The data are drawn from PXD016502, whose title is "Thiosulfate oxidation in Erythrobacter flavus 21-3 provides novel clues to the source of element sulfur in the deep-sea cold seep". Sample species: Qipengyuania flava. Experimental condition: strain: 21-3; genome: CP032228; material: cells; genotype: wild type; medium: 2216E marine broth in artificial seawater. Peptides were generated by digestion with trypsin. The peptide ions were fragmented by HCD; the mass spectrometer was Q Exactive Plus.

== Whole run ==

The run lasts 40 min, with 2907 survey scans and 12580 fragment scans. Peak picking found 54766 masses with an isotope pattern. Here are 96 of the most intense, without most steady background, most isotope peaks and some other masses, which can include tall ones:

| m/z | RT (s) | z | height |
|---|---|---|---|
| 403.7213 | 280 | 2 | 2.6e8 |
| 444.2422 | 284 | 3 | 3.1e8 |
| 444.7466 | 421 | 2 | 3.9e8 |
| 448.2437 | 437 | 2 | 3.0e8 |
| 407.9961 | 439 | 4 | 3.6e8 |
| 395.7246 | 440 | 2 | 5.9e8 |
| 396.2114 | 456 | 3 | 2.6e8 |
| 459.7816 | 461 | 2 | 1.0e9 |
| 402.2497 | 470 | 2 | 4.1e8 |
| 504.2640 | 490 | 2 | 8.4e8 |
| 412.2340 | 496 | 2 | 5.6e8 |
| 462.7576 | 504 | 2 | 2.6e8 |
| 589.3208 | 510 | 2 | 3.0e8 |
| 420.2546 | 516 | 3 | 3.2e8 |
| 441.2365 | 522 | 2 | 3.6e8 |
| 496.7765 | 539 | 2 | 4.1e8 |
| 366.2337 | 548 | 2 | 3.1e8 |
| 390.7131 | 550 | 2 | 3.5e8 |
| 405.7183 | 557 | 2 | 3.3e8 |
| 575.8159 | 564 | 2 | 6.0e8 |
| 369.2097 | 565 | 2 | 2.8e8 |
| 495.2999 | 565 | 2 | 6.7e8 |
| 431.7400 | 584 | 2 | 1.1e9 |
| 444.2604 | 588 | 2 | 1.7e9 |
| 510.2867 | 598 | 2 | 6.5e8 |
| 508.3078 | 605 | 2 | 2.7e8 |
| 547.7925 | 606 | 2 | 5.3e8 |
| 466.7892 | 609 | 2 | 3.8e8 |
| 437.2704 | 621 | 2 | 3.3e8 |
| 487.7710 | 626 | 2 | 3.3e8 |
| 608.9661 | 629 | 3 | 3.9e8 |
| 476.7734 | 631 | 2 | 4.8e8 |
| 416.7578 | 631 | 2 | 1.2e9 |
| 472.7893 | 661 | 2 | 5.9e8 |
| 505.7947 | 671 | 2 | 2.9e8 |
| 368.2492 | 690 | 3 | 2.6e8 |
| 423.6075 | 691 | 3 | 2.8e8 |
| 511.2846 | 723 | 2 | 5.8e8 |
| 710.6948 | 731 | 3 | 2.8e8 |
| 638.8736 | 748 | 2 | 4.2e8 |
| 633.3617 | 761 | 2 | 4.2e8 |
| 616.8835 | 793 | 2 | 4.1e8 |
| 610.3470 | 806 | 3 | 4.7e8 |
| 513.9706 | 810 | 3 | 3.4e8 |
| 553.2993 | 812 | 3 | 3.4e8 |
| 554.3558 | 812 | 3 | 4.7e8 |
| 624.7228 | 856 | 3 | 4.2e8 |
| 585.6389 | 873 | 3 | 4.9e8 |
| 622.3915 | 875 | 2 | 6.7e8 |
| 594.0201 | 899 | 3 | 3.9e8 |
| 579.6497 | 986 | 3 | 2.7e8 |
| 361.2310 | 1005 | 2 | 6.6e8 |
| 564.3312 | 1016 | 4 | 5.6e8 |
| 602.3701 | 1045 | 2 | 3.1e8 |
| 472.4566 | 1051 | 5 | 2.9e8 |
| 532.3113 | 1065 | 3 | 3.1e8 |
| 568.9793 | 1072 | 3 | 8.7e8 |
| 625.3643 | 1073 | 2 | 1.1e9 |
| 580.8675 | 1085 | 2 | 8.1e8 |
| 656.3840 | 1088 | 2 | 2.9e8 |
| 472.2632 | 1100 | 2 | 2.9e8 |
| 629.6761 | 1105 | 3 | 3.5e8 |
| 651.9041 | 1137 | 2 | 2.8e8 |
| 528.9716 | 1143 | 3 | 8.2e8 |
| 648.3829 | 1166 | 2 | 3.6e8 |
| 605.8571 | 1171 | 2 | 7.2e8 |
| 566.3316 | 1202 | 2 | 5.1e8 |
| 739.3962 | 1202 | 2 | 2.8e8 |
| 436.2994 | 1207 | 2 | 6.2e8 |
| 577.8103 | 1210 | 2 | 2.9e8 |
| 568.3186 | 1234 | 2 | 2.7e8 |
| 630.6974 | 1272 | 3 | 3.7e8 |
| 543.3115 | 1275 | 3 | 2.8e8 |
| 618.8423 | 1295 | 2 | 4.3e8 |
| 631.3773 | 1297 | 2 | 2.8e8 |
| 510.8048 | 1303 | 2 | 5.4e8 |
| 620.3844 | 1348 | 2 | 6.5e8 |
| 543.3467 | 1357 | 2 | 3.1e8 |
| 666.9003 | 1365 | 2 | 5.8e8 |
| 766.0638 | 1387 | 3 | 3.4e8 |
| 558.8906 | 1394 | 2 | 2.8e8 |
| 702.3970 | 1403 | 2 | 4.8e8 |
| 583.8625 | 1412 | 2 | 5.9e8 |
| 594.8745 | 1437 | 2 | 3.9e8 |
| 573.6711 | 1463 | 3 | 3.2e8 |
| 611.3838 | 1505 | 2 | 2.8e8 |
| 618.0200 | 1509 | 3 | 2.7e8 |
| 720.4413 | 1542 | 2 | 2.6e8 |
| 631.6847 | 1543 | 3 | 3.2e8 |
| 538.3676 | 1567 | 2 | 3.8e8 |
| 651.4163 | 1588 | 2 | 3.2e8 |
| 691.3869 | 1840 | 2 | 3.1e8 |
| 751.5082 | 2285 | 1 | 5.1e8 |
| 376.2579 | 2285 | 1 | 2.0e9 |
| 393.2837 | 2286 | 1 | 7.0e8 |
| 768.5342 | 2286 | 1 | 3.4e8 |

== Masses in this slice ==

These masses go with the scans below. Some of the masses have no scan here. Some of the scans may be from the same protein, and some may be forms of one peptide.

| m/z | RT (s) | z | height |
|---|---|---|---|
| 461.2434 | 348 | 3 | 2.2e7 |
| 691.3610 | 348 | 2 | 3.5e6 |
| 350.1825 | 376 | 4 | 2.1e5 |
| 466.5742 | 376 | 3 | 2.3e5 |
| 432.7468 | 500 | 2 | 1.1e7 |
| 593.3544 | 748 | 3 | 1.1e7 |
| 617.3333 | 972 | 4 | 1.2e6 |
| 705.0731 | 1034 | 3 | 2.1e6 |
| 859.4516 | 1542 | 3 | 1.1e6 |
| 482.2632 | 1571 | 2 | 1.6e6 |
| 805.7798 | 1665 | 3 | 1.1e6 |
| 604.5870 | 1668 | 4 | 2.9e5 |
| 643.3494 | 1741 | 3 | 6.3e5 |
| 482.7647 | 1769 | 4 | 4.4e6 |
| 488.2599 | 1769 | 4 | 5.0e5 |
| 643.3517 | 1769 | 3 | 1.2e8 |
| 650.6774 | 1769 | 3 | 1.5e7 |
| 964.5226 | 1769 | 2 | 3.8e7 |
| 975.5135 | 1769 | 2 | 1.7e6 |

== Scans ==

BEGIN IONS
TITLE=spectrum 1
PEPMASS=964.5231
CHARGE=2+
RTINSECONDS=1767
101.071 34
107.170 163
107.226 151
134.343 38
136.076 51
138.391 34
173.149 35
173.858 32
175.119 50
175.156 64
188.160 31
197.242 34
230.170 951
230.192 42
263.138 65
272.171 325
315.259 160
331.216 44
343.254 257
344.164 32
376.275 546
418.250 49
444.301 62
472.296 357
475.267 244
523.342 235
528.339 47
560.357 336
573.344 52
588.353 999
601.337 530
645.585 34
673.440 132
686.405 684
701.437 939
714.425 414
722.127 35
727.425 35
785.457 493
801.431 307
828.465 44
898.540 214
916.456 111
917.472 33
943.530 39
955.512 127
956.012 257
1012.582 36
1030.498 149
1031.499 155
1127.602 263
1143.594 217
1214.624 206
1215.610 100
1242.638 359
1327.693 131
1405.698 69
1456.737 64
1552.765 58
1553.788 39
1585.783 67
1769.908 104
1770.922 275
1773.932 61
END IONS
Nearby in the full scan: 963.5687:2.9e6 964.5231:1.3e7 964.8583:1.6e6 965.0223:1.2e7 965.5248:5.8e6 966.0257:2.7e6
Shortlist: {"[+229.1629]-LEELALNDDYFK[+229.1629]": "confident, 99%"}
Assignments: 136.08 -> immonium Y | 230.17 -> cleaved tag | 315.26 -> a1 | 343.25 -> b1 | 376.28 -> y1 | 444.30 -> a2 | 472.30 -> b2 | 523.34 -> y2 | 573.34 -> a3 | 601.34 -> b3 | 686.41 -> y3 | 714.43 -> b4 | 785.46 -> b5 | 801.43 -> y4 | 898.54 -> b6 | 916.46 -> y5 | 955.51 -> precursor-18^2 | 956.01 -> precursor-17^2 | 1012.58 -> b7 | 1030.50 -> y6 | 1031.50 -> y6 13C | 1127.60 -> b8 | 1143.59 -> y7 | 1214.62 -> y8 | 1242.64 -> b9 | 1327.69 -> y9 | 1405.70 -> b10 | 1456.74 -> y10 | 1552.77 -> b11 | 1585.78 -> y11

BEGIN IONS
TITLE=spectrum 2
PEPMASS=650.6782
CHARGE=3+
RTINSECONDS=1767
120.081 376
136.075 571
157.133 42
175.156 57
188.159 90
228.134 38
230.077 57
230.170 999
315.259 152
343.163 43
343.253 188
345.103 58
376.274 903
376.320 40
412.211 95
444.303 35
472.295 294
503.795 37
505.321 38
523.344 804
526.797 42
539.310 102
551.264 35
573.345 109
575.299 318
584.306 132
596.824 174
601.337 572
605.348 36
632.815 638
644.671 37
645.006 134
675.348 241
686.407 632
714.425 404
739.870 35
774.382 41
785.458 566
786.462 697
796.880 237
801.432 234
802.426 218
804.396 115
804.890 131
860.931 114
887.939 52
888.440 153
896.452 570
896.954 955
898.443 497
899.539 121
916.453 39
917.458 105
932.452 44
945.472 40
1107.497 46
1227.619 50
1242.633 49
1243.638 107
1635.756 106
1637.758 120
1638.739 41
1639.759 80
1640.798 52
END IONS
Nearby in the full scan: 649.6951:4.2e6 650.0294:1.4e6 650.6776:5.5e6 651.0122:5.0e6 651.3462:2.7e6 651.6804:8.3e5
Relative to scan 1, this peptide measures about 21.98 Da heavier. The peaks in common include scan 1's b2, b3, b4, b5, y1, y2, y3 and y4.
Shortlist: {"[+229.1629]-LEELALNDDYFK[+229.1629] with a sodium ion in place of a proton (+21.982 Da); the site is not settled": "fairly confident, 90%"}
Assignments: 120.08 -> immonium F | 136.08 -> immonium Y | 228.13 -> int(LN) | 230.17 -> cleaved tag | 315.26 -> a1 | 343.25 -> b1 | 376.27 -> y1 | 444.30 -> a2 | 472.30 -> b2 | 523.34 -> y2 | 573.35 -> a3 | 601.34 -> b3 | 644.67 -> precursor-18^3 | 645.01 -> precursor-17^3 | 675.35 -> y9^2 | 686.41 -> y3 | 714.43 -> b4 | 739.87 -> y10^2 | 785.46 -> b5 | 801.43 -> y4 | 804.40 -> y11^2

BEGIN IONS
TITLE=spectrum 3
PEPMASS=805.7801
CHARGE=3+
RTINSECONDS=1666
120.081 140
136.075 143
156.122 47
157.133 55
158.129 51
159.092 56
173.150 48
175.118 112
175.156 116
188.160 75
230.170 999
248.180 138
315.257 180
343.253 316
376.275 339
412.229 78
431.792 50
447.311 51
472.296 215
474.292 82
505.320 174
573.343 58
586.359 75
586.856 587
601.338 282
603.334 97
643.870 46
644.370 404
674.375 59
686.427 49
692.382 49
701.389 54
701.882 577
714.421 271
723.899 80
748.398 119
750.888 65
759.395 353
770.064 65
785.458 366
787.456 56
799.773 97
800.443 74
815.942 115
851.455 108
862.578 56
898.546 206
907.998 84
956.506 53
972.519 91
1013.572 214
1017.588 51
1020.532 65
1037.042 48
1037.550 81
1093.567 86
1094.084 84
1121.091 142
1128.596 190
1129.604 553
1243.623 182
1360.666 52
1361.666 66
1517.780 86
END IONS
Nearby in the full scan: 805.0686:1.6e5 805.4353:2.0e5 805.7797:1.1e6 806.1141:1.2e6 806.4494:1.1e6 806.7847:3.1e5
Against scan 1, the neutral mass is about 487.29 Da heavier. Recurring here: scan 1's b1, b2, b3, b4, b5, b6 and y1. Shifted by that mass: that scan's y6 to 1517.78 (y8 here).
Shortlist: {"[+229.1629]-LEELALN[+0.9840]DDYFK[+229.1629]EK[+229.1629]": "confident, 99%"}
Assignments: 120.08 -> immonium F | 136.08 -> immonium Y | 230.17 -> cleaved tag | 315.26 -> a1 | 343.25 -> b1 | 376.28 -> y1 | 431.79 -> y3^2 | 472.30 -> b2 | 505.32 -> y2 | 573.34 -> a3 | 586.86 -> y5^2 | 601.34 -> b3 | 644.37 -> y6^2 | 686.43 -> a4 | 701.88 -> y7^2 | 714.42 -> b4 | 750.89 -> y8-17^2 | 759.40 -> y8^2 | 785.46 -> b5 | 799.77 -> precursor-18^3 | 815.94 -> y9^2 | 851.46 -> y10^2 | 862.58 -> y3 | 898.55 -> b6 | 908.00 -> y11^2 | 972.52 -> y12^2 | 1013.57 -> b7 | 1020.53 -> b13^2 | 1037.04 -> y13^2 | 1037.55 -> y13^2 13C | 1128.60 -> b8 | 1243.62 -> b9 | 1517.78 -> y8

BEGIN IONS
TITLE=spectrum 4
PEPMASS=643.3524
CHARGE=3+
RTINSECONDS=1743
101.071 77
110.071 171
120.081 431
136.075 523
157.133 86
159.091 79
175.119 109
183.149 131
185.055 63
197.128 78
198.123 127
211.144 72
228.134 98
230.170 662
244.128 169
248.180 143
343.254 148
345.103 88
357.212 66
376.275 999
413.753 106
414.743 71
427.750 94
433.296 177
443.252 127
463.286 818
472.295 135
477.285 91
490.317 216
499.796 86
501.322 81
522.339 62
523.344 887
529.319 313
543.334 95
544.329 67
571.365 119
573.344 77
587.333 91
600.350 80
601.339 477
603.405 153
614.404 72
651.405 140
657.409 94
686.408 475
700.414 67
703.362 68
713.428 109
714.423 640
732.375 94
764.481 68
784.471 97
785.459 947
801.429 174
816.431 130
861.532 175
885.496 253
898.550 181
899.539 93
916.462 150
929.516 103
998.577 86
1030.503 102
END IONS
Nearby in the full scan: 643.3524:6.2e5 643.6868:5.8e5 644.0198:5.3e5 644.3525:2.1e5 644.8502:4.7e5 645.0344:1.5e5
The same neutral mass as scan 1, at another charge and at about the same time. The peaks in common include scan 1's b5, b6, y1, y2, y3, y4, y5 and y6.
Shortlist: {"[+229.1629]-LEELALNDDYFK[+229.1629]": "confident, 99%"}
Assignments: 120.08 -> immonium F | 136.08 -> immonium Y | 228.13 -> int(LN) | 230.17 -> cleaved tag | 343.25 -> b1 | 345.10 -> int(NDD) | 376.28 -> y1 | 472.30 -> b2 | 523.34 -> y2 | 573.34 -> a3 | 601.34 -> b3 | 686.41 -> y3 | 714.42 -> b4 | 785.46 -> b5 | 801.43 -> y4 | 898.55 -> b6 | 916.46 -> y5 | 1030.50 -> y6

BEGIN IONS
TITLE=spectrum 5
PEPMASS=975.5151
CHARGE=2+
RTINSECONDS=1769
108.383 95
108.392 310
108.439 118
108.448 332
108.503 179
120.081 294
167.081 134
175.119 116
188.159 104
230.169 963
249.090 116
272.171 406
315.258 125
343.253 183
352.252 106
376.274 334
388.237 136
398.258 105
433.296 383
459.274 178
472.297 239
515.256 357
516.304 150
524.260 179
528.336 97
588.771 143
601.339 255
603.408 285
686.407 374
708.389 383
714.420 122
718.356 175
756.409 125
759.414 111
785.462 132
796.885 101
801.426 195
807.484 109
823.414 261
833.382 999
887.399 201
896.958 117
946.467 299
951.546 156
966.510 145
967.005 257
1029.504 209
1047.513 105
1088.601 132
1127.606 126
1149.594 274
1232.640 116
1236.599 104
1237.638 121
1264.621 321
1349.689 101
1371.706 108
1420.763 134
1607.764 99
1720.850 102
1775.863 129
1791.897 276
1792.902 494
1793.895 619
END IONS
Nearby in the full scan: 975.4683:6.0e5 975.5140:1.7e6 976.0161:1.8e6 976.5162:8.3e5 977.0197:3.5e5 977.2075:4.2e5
Same neutral mass as scan 2, in a different charge state and at about the same time. Shared peaks include scan 2's b1, b2, b3, b4, b5, y1, y3 and y4.
Shortlist: {"[+229.1629]-LEELALNDDYFK[+229.1629] and a sodium ion in place of a proton (+21.982 Da), position not fixed by the fragments": "fairly confident, 90%"}
Assignments: 120.08 -> immonium F | 230.17 -> cleaved tag | 315.26 -> a1 | 343.25 -> b1 | 376.27 -> y1 | 472.30 -> b2 | 601.34 -> b3 | 686.41 -> y3 | 714.42 -> b4 | 785.46 -> b5 | 801.43 -> y4 | 966.51 -> precursor-18^2 | 967.01 -> precursor-17^2 | 1149.59 -> b8 | 1236.60 -> y8 | 1264.62 -> b9 | 1349.69 -> y9 | 1607.76 -> y11

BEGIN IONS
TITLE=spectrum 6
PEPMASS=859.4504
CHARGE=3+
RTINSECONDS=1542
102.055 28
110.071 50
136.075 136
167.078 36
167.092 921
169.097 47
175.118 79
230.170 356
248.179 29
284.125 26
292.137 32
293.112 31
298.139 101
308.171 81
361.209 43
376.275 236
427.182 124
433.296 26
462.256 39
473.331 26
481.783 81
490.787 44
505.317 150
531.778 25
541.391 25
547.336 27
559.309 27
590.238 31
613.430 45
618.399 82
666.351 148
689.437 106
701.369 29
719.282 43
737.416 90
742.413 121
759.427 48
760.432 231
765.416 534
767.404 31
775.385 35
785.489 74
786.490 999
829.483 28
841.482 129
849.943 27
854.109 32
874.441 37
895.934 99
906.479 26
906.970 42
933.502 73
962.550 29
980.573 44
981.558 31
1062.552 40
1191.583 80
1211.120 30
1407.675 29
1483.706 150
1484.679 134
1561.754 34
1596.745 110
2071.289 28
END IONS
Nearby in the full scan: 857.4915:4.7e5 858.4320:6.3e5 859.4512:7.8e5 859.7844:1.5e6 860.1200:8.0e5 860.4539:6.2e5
Shortlist: {"[+229.1629]-MTFGVPAEEYEIH[+57.0215]PAIEK[+229.1629]": "fairly confident, 90%"}
Assignments: 102.06 -> immonium E | 110.07 -> immonium H | 136.08 -> immonium Y | 169.10 -> int(PA) | 230.17 -> cleaved tag | 292.14 -> int(H[+57.0215]P) | 293.11 -> int(EY) | 298.14 -> int(PAE) | 308.17 -> int(IH[+57.0215]) | 361.21 -> b1 | 376.28 -> y1 | 427.18 -> int(PAEE) | 462.26 -> b2 | 481.78 -> y6-18^2 | 490.79 -> y6^2 | 505.32 -> y2 | 547.34 -> y7^2 | 618.40 -> y3 | 666.35 -> b4 | 689.44 -> y4 | 719.28 -> int(PAEEYE) | 737.42 -> a5 | 765.42 -> b5 | 786.49 -> y5 | 895.93 -> b13^2 | 906.48 -> y13^2 | 933.50 -> b7 | 962.55 -> y6-18 | 980.57 -> y6 | 1062.55 -> b8 | 1191.58 -> b9 | 1483.71 -> b11

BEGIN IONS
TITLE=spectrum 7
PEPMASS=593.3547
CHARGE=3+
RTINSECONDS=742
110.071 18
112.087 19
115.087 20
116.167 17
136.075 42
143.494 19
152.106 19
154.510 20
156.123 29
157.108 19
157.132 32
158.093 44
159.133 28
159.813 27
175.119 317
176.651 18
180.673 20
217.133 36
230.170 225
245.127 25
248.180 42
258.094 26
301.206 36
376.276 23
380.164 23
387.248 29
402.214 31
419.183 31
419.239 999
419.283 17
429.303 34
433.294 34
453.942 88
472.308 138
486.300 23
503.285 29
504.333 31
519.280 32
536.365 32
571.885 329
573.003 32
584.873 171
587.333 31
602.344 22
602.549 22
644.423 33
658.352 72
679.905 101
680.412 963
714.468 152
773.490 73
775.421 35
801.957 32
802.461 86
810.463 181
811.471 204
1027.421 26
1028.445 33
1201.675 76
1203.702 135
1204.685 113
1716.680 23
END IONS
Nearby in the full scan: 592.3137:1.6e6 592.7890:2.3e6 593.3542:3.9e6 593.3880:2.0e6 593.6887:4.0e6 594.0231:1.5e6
Shortlist: {"[+229.1629]-AK[+229.1629]DK[+229.1629]NDPFR": "fairly confident, 90%"}
Assignments: 112.09 -> immonium R-17 | 157.11 -> y1-18 | 158.09 -> y1-17 | 175.12 -> y1 | 217.13 -> int(PF-28) | 230.17 -> cleaved tag | 245.13 -> int(PF) | 301.21 -> b1 | 387.25 -> b3^2 | 402.21 -> y3-17 | 419.24 -> y3 | 472.31 -> int(K[+229.1629]N) | 503.29 -> y6^2 | 587.33 -> int(DK[+229.1629]N) | 680.41 -> b6^2 | 773.49 -> b3

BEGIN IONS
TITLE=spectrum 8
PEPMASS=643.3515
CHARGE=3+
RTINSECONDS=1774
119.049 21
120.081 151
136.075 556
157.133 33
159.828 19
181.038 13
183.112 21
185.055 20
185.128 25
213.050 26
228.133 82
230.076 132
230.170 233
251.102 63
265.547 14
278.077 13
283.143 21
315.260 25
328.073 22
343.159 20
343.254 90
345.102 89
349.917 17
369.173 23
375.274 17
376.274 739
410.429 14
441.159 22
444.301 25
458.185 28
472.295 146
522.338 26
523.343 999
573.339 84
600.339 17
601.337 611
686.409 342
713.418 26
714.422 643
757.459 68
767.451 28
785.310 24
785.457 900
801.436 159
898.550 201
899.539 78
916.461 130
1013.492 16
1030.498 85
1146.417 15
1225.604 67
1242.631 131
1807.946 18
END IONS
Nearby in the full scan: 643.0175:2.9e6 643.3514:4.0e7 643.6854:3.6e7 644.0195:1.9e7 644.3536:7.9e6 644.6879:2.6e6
The same neutral mass as scan 1, in a different charge state and at about the same time. Shared peaks include scan 1's b6, b9, y1, y2, y3, y4, y5 and y6.
Shortlist: {"[+229.1629]-LEELALNDDYFK[+229.1629]": "confident, 99%"}
Assignments: 120.08 -> immonium F | 136.08 -> immonium Y | 157.13 -> int(LA-28) | 185.13 -> int(LA) | 228.13 -> int(LN) | 230.08 -> int(ND) | 230.17 -> cleaved tag | 315.26 -> a1 | 343.16 -> int(LND) | 343.25 -> b1 | 345.10 -> int(NDD) | 376.27 -> y1 | 444.30 -> a2 | 458.19 -> int(LNDD) | 472.30 -> b2 | 523.34 -> y2 | 573.34 -> a3 | 601.34 -> b3 | 686.41 -> y3 | 714.42 -> b4 | 757.46 -> a5 | 767.45 -> b5-18 | 785.46 -> b5 | 801.44 -> y4 | 898.55 -> b6 | 916.46 -> y5 | 1030.50 -> y6 | 1225.60 -> b9-17 | 1242.63 -> b9

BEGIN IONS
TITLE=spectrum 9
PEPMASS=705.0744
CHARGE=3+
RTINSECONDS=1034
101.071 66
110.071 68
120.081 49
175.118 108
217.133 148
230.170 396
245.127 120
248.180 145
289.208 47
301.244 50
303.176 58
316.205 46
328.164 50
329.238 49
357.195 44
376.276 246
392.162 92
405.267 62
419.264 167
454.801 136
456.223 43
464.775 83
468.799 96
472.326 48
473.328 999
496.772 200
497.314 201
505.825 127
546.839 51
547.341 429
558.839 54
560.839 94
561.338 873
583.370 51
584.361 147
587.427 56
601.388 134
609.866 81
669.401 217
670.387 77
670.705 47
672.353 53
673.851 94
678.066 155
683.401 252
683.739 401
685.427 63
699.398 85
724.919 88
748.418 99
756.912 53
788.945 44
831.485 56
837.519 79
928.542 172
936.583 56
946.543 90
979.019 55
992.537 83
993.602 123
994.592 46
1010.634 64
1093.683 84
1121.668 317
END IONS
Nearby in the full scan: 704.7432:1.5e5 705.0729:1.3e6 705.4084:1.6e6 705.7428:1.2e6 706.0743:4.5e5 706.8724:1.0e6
Shortlist: {"[+229.1629]-K[+229.1629]YSVGQPFM[+15.9949]QPK[+229.1629]": "confident, 99%"}
Assignments: 101.07 -> immonium Q | 120.08 -> immonium F | 217.13 -> int(PF-28) | 230.17 -> cleaved tag | 245.13 -> int(PF) | 376.28 -> y1 | 392.16 -> int(PFM[+15.9949]) | 419.26 -> b3^2 | 464.78 -> y6-64^2 | 468.80 -> b4^2 | 473.33 -> y2 | 496.77 -> y6^2 | 497.31 -> b5^2 | 561.34 -> b6^2 | 584.36 -> y3-17 | 587.43 -> b1 | 601.39 -> y3 | 609.87 -> b7^2 | 673.85 -> y10-17^2 | 683.40 -> b8^2 | 683.74 -> precursor-64^3 | 699.40 -> precursor-17^3 | 748.42 -> y4 | 756.91 -> b9^2 | 831.49 -> y5-64 | 837.52 -> b3 | 928.54 -> y6-64 | 936.58 -> b4 | 992.54 -> y6 | 993.60 -> b5 | 1121.67 -> b6

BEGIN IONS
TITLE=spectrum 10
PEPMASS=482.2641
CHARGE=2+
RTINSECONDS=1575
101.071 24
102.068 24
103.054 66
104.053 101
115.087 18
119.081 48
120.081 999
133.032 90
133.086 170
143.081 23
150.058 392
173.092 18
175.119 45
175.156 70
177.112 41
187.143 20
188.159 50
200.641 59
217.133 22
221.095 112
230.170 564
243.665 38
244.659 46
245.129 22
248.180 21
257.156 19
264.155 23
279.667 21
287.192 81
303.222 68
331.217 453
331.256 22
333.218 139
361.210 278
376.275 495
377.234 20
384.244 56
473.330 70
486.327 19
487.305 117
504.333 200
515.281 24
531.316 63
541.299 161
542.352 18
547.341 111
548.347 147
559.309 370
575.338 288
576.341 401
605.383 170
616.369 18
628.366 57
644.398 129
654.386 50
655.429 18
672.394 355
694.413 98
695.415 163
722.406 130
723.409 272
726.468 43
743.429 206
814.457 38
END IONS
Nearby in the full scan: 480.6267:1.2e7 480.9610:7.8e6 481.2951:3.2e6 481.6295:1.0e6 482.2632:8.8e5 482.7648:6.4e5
Shortlist: {"[+229.1629]-MPTIAAM": "confident, 98%"}
Assignments: 104.05 -> immonium M | 150.06 -> y1 | 221.10 -> y2 | 230.17 -> cleaved tag | 333.22 -> a1 | 361.21 -> b1 | 531.32 -> a3 | 541.30 -> b3-18 | 559.31 -> b3 | 644.40 -> a4 | 654.39 -> b4-18 | 672.39 -> b4 | 743.43 -> b5

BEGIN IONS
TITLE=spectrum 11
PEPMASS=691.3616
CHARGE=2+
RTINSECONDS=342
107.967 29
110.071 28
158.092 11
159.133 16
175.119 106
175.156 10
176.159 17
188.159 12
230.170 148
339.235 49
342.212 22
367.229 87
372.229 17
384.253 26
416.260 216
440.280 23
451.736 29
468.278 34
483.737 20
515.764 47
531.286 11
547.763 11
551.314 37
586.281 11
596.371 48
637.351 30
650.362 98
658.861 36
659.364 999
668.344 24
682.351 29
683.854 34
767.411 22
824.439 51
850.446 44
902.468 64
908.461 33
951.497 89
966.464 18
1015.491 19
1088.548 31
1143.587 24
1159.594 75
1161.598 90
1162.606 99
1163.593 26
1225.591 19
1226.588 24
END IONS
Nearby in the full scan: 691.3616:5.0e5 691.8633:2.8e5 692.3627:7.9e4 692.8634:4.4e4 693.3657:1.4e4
Shortlist: {"[+229.1629]-HTM[+15.9949]VHDQLR": "confident, 99%"}
Assignments: 110.07 -> immonium H | 158.09 -> y1-17 | 175.12 -> y1 | 230.17 -> cleaved tag | 339.24 -> a1 | 367.23 -> b1 | 416.26 -> y3 | 440.28 -> a2 | 468.28 -> b2 | 483.74 -> b6^2 | 531.29 -> y4 | 547.76 -> b7^2 | 551.31 -> b3-64 | 659.36 -> precursor-64^2 | 668.34 -> y5 | 682.35 -> precursor-18^2 | 767.41 -> y6 | 850.45 -> y7-64 | 902.47 -> b6-64 | 951.50 -> y8-64 | 966.46 -> b6 | 1015.49 -> y8

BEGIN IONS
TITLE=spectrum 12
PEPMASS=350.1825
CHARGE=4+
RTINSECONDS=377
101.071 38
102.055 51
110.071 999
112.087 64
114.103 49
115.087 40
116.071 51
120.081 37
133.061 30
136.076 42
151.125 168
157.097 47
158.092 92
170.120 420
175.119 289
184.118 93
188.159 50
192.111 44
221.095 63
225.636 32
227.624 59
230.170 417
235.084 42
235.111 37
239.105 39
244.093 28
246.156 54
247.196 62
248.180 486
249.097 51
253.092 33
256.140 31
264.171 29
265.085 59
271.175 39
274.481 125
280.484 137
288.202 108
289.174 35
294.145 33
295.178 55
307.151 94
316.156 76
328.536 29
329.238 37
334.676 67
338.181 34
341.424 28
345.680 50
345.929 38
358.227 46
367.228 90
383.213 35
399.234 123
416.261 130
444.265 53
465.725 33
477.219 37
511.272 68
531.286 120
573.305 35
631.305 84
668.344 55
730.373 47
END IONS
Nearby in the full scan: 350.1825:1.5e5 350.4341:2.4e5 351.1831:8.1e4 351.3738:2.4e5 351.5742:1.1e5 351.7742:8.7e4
Compared with scan 11, the neutral mass is about 15.99 Da heavier. The peaks in common include that scan's b1, y1, y3, y4 and y5.
Shortlist: {"[+229.1629]-HTM[+31.9898]VHDQLR": "fairly confident, 90%"}
Assignments: 101.07 -> immonium Q | 110.07 -> immonium H | 112.09 -> immonium R-17 | 158.09 -> y1-17 | 175.12 -> y1 | 184.12 -> b1^2 | 225.64 -> b2-18^2 | 230.17 -> cleaved tag | 244.09 -> int(DQ) | 253.09 -> int(HD) | 265.09 -> int(TM[+31.9898]) | 271.18 -> y2-17 | 288.20 -> y2 | 307.15 -> b3-18^2 | 316.16 -> b3^2 | 334.68 -> y5^2 | 345.68 -> precursor-18^4 | 345.93 -> precursor-17^4 | 367.23 -> b1 | 399.23 -> y3-17 | 416.26 -> y3 | 465.73 -> y7^2 | 531.29 -> y4 | 631.31 -> b3 | 668.34 -> y5 | 730.37 -> b4

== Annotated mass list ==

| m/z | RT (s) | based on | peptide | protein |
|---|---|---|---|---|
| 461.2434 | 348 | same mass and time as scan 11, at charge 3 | [+229.1629]-HTM[+15.9949]VHDQLR | Citrate synthase (A0A3T1CJ07) |
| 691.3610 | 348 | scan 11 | [+229.1629]-HTM[+15.9949]VHDQLR | Citrate synthase (A0A3T1CJ07) |
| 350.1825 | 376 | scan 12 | [+229.1629]-HTM[+31.9898]VHDQLR | Citrate synthase (A0A3T1CJ07) |
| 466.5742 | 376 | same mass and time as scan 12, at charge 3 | [+229.1629]-HTM[+31.9898]VHDQLR | Citrate synthase (A0A3T1CJ07) |
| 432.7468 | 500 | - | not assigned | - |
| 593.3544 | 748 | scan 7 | [+229.1629]-AK[+229.1629]DK[+229.1629]NDPFR | Citrate synthase (A0A3T1CJ07) |
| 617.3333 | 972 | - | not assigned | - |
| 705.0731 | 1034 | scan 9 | [+229.1629]-K[+229.1629]YSVGQPFM[+15.9949]QPK[+229.1629] | Citrate synthase (A0A3T1CJ07) |
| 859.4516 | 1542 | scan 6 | [+229.1629]-MTFGVPAEEYEIH[+57.0215]PAIEK[+229.1629] | Citrate synthase (A0A3T1CJ07) |
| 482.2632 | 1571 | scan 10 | [+229.1629]-MPTIAAM | Citrate synthase (A0A3T1CJ07) |
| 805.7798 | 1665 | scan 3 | [+229.1629]-LEELALN[+0.9840]DDYFK[+229.1629]EK[+229.1629] | Citrate synthase (A0A3T1CJ07) |
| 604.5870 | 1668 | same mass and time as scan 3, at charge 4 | [+229.1629]-LEELALN[+0.9840]DDYFK[+229.1629]EK[+229.1629] | Citrate synthase (A0A3T1CJ07) |
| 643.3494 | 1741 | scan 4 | [+229.1629]-LEELALNDDYFK[+229.1629] | Citrate synthase (A0A3T1CJ07) |
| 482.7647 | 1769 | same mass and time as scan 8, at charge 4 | [+229.1629]-LEELALNDDYFK[+229.1629] | Citrate synthase (A0A3T1CJ07) |
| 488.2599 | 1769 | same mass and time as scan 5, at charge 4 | [+229.1629]-LEELALNDDYFK[+229.1629] with a sodium ion in place of a proton (+21.982 Da); the site is not settled | Citrate synthase (A0A3T1CJ07) |
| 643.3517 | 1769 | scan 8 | [+229.1629]-LEELALNDDYFK[+229.1629] | Citrate synthase (A0A3T1CJ07) |
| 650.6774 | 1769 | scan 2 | [+229.1629]-LEELALNDDYFK[+229.1629] plus a sodium ion in place of a proton (+21.982 Da), site not determined | Citrate synthase (A0A3T1CJ07) |
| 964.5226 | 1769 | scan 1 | [+229.1629]-LEELALNDDYFK[+229.1629] | Citrate synthase (A0A3T1CJ07) |
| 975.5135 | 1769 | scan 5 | [+229.1629]-LEELALNDDYFK[+229.1629] + a sodium ion in place of a proton (+21.982 Da) (site open) | Citrate synthase (A0A3T1CJ07) |

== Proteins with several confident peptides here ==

- Scans 1, 2, 3, 4, 5, 6, 7, 8, 9, 10, 11 and 12: 7 peptides of Citrate synthase (EKJ_17990, A0A3T1CJ07, Qipengyuania flava). These scans cover residues 111-119, 169-175, 178-189, 201-218, 292-300 and 343-356 of its 428 residues.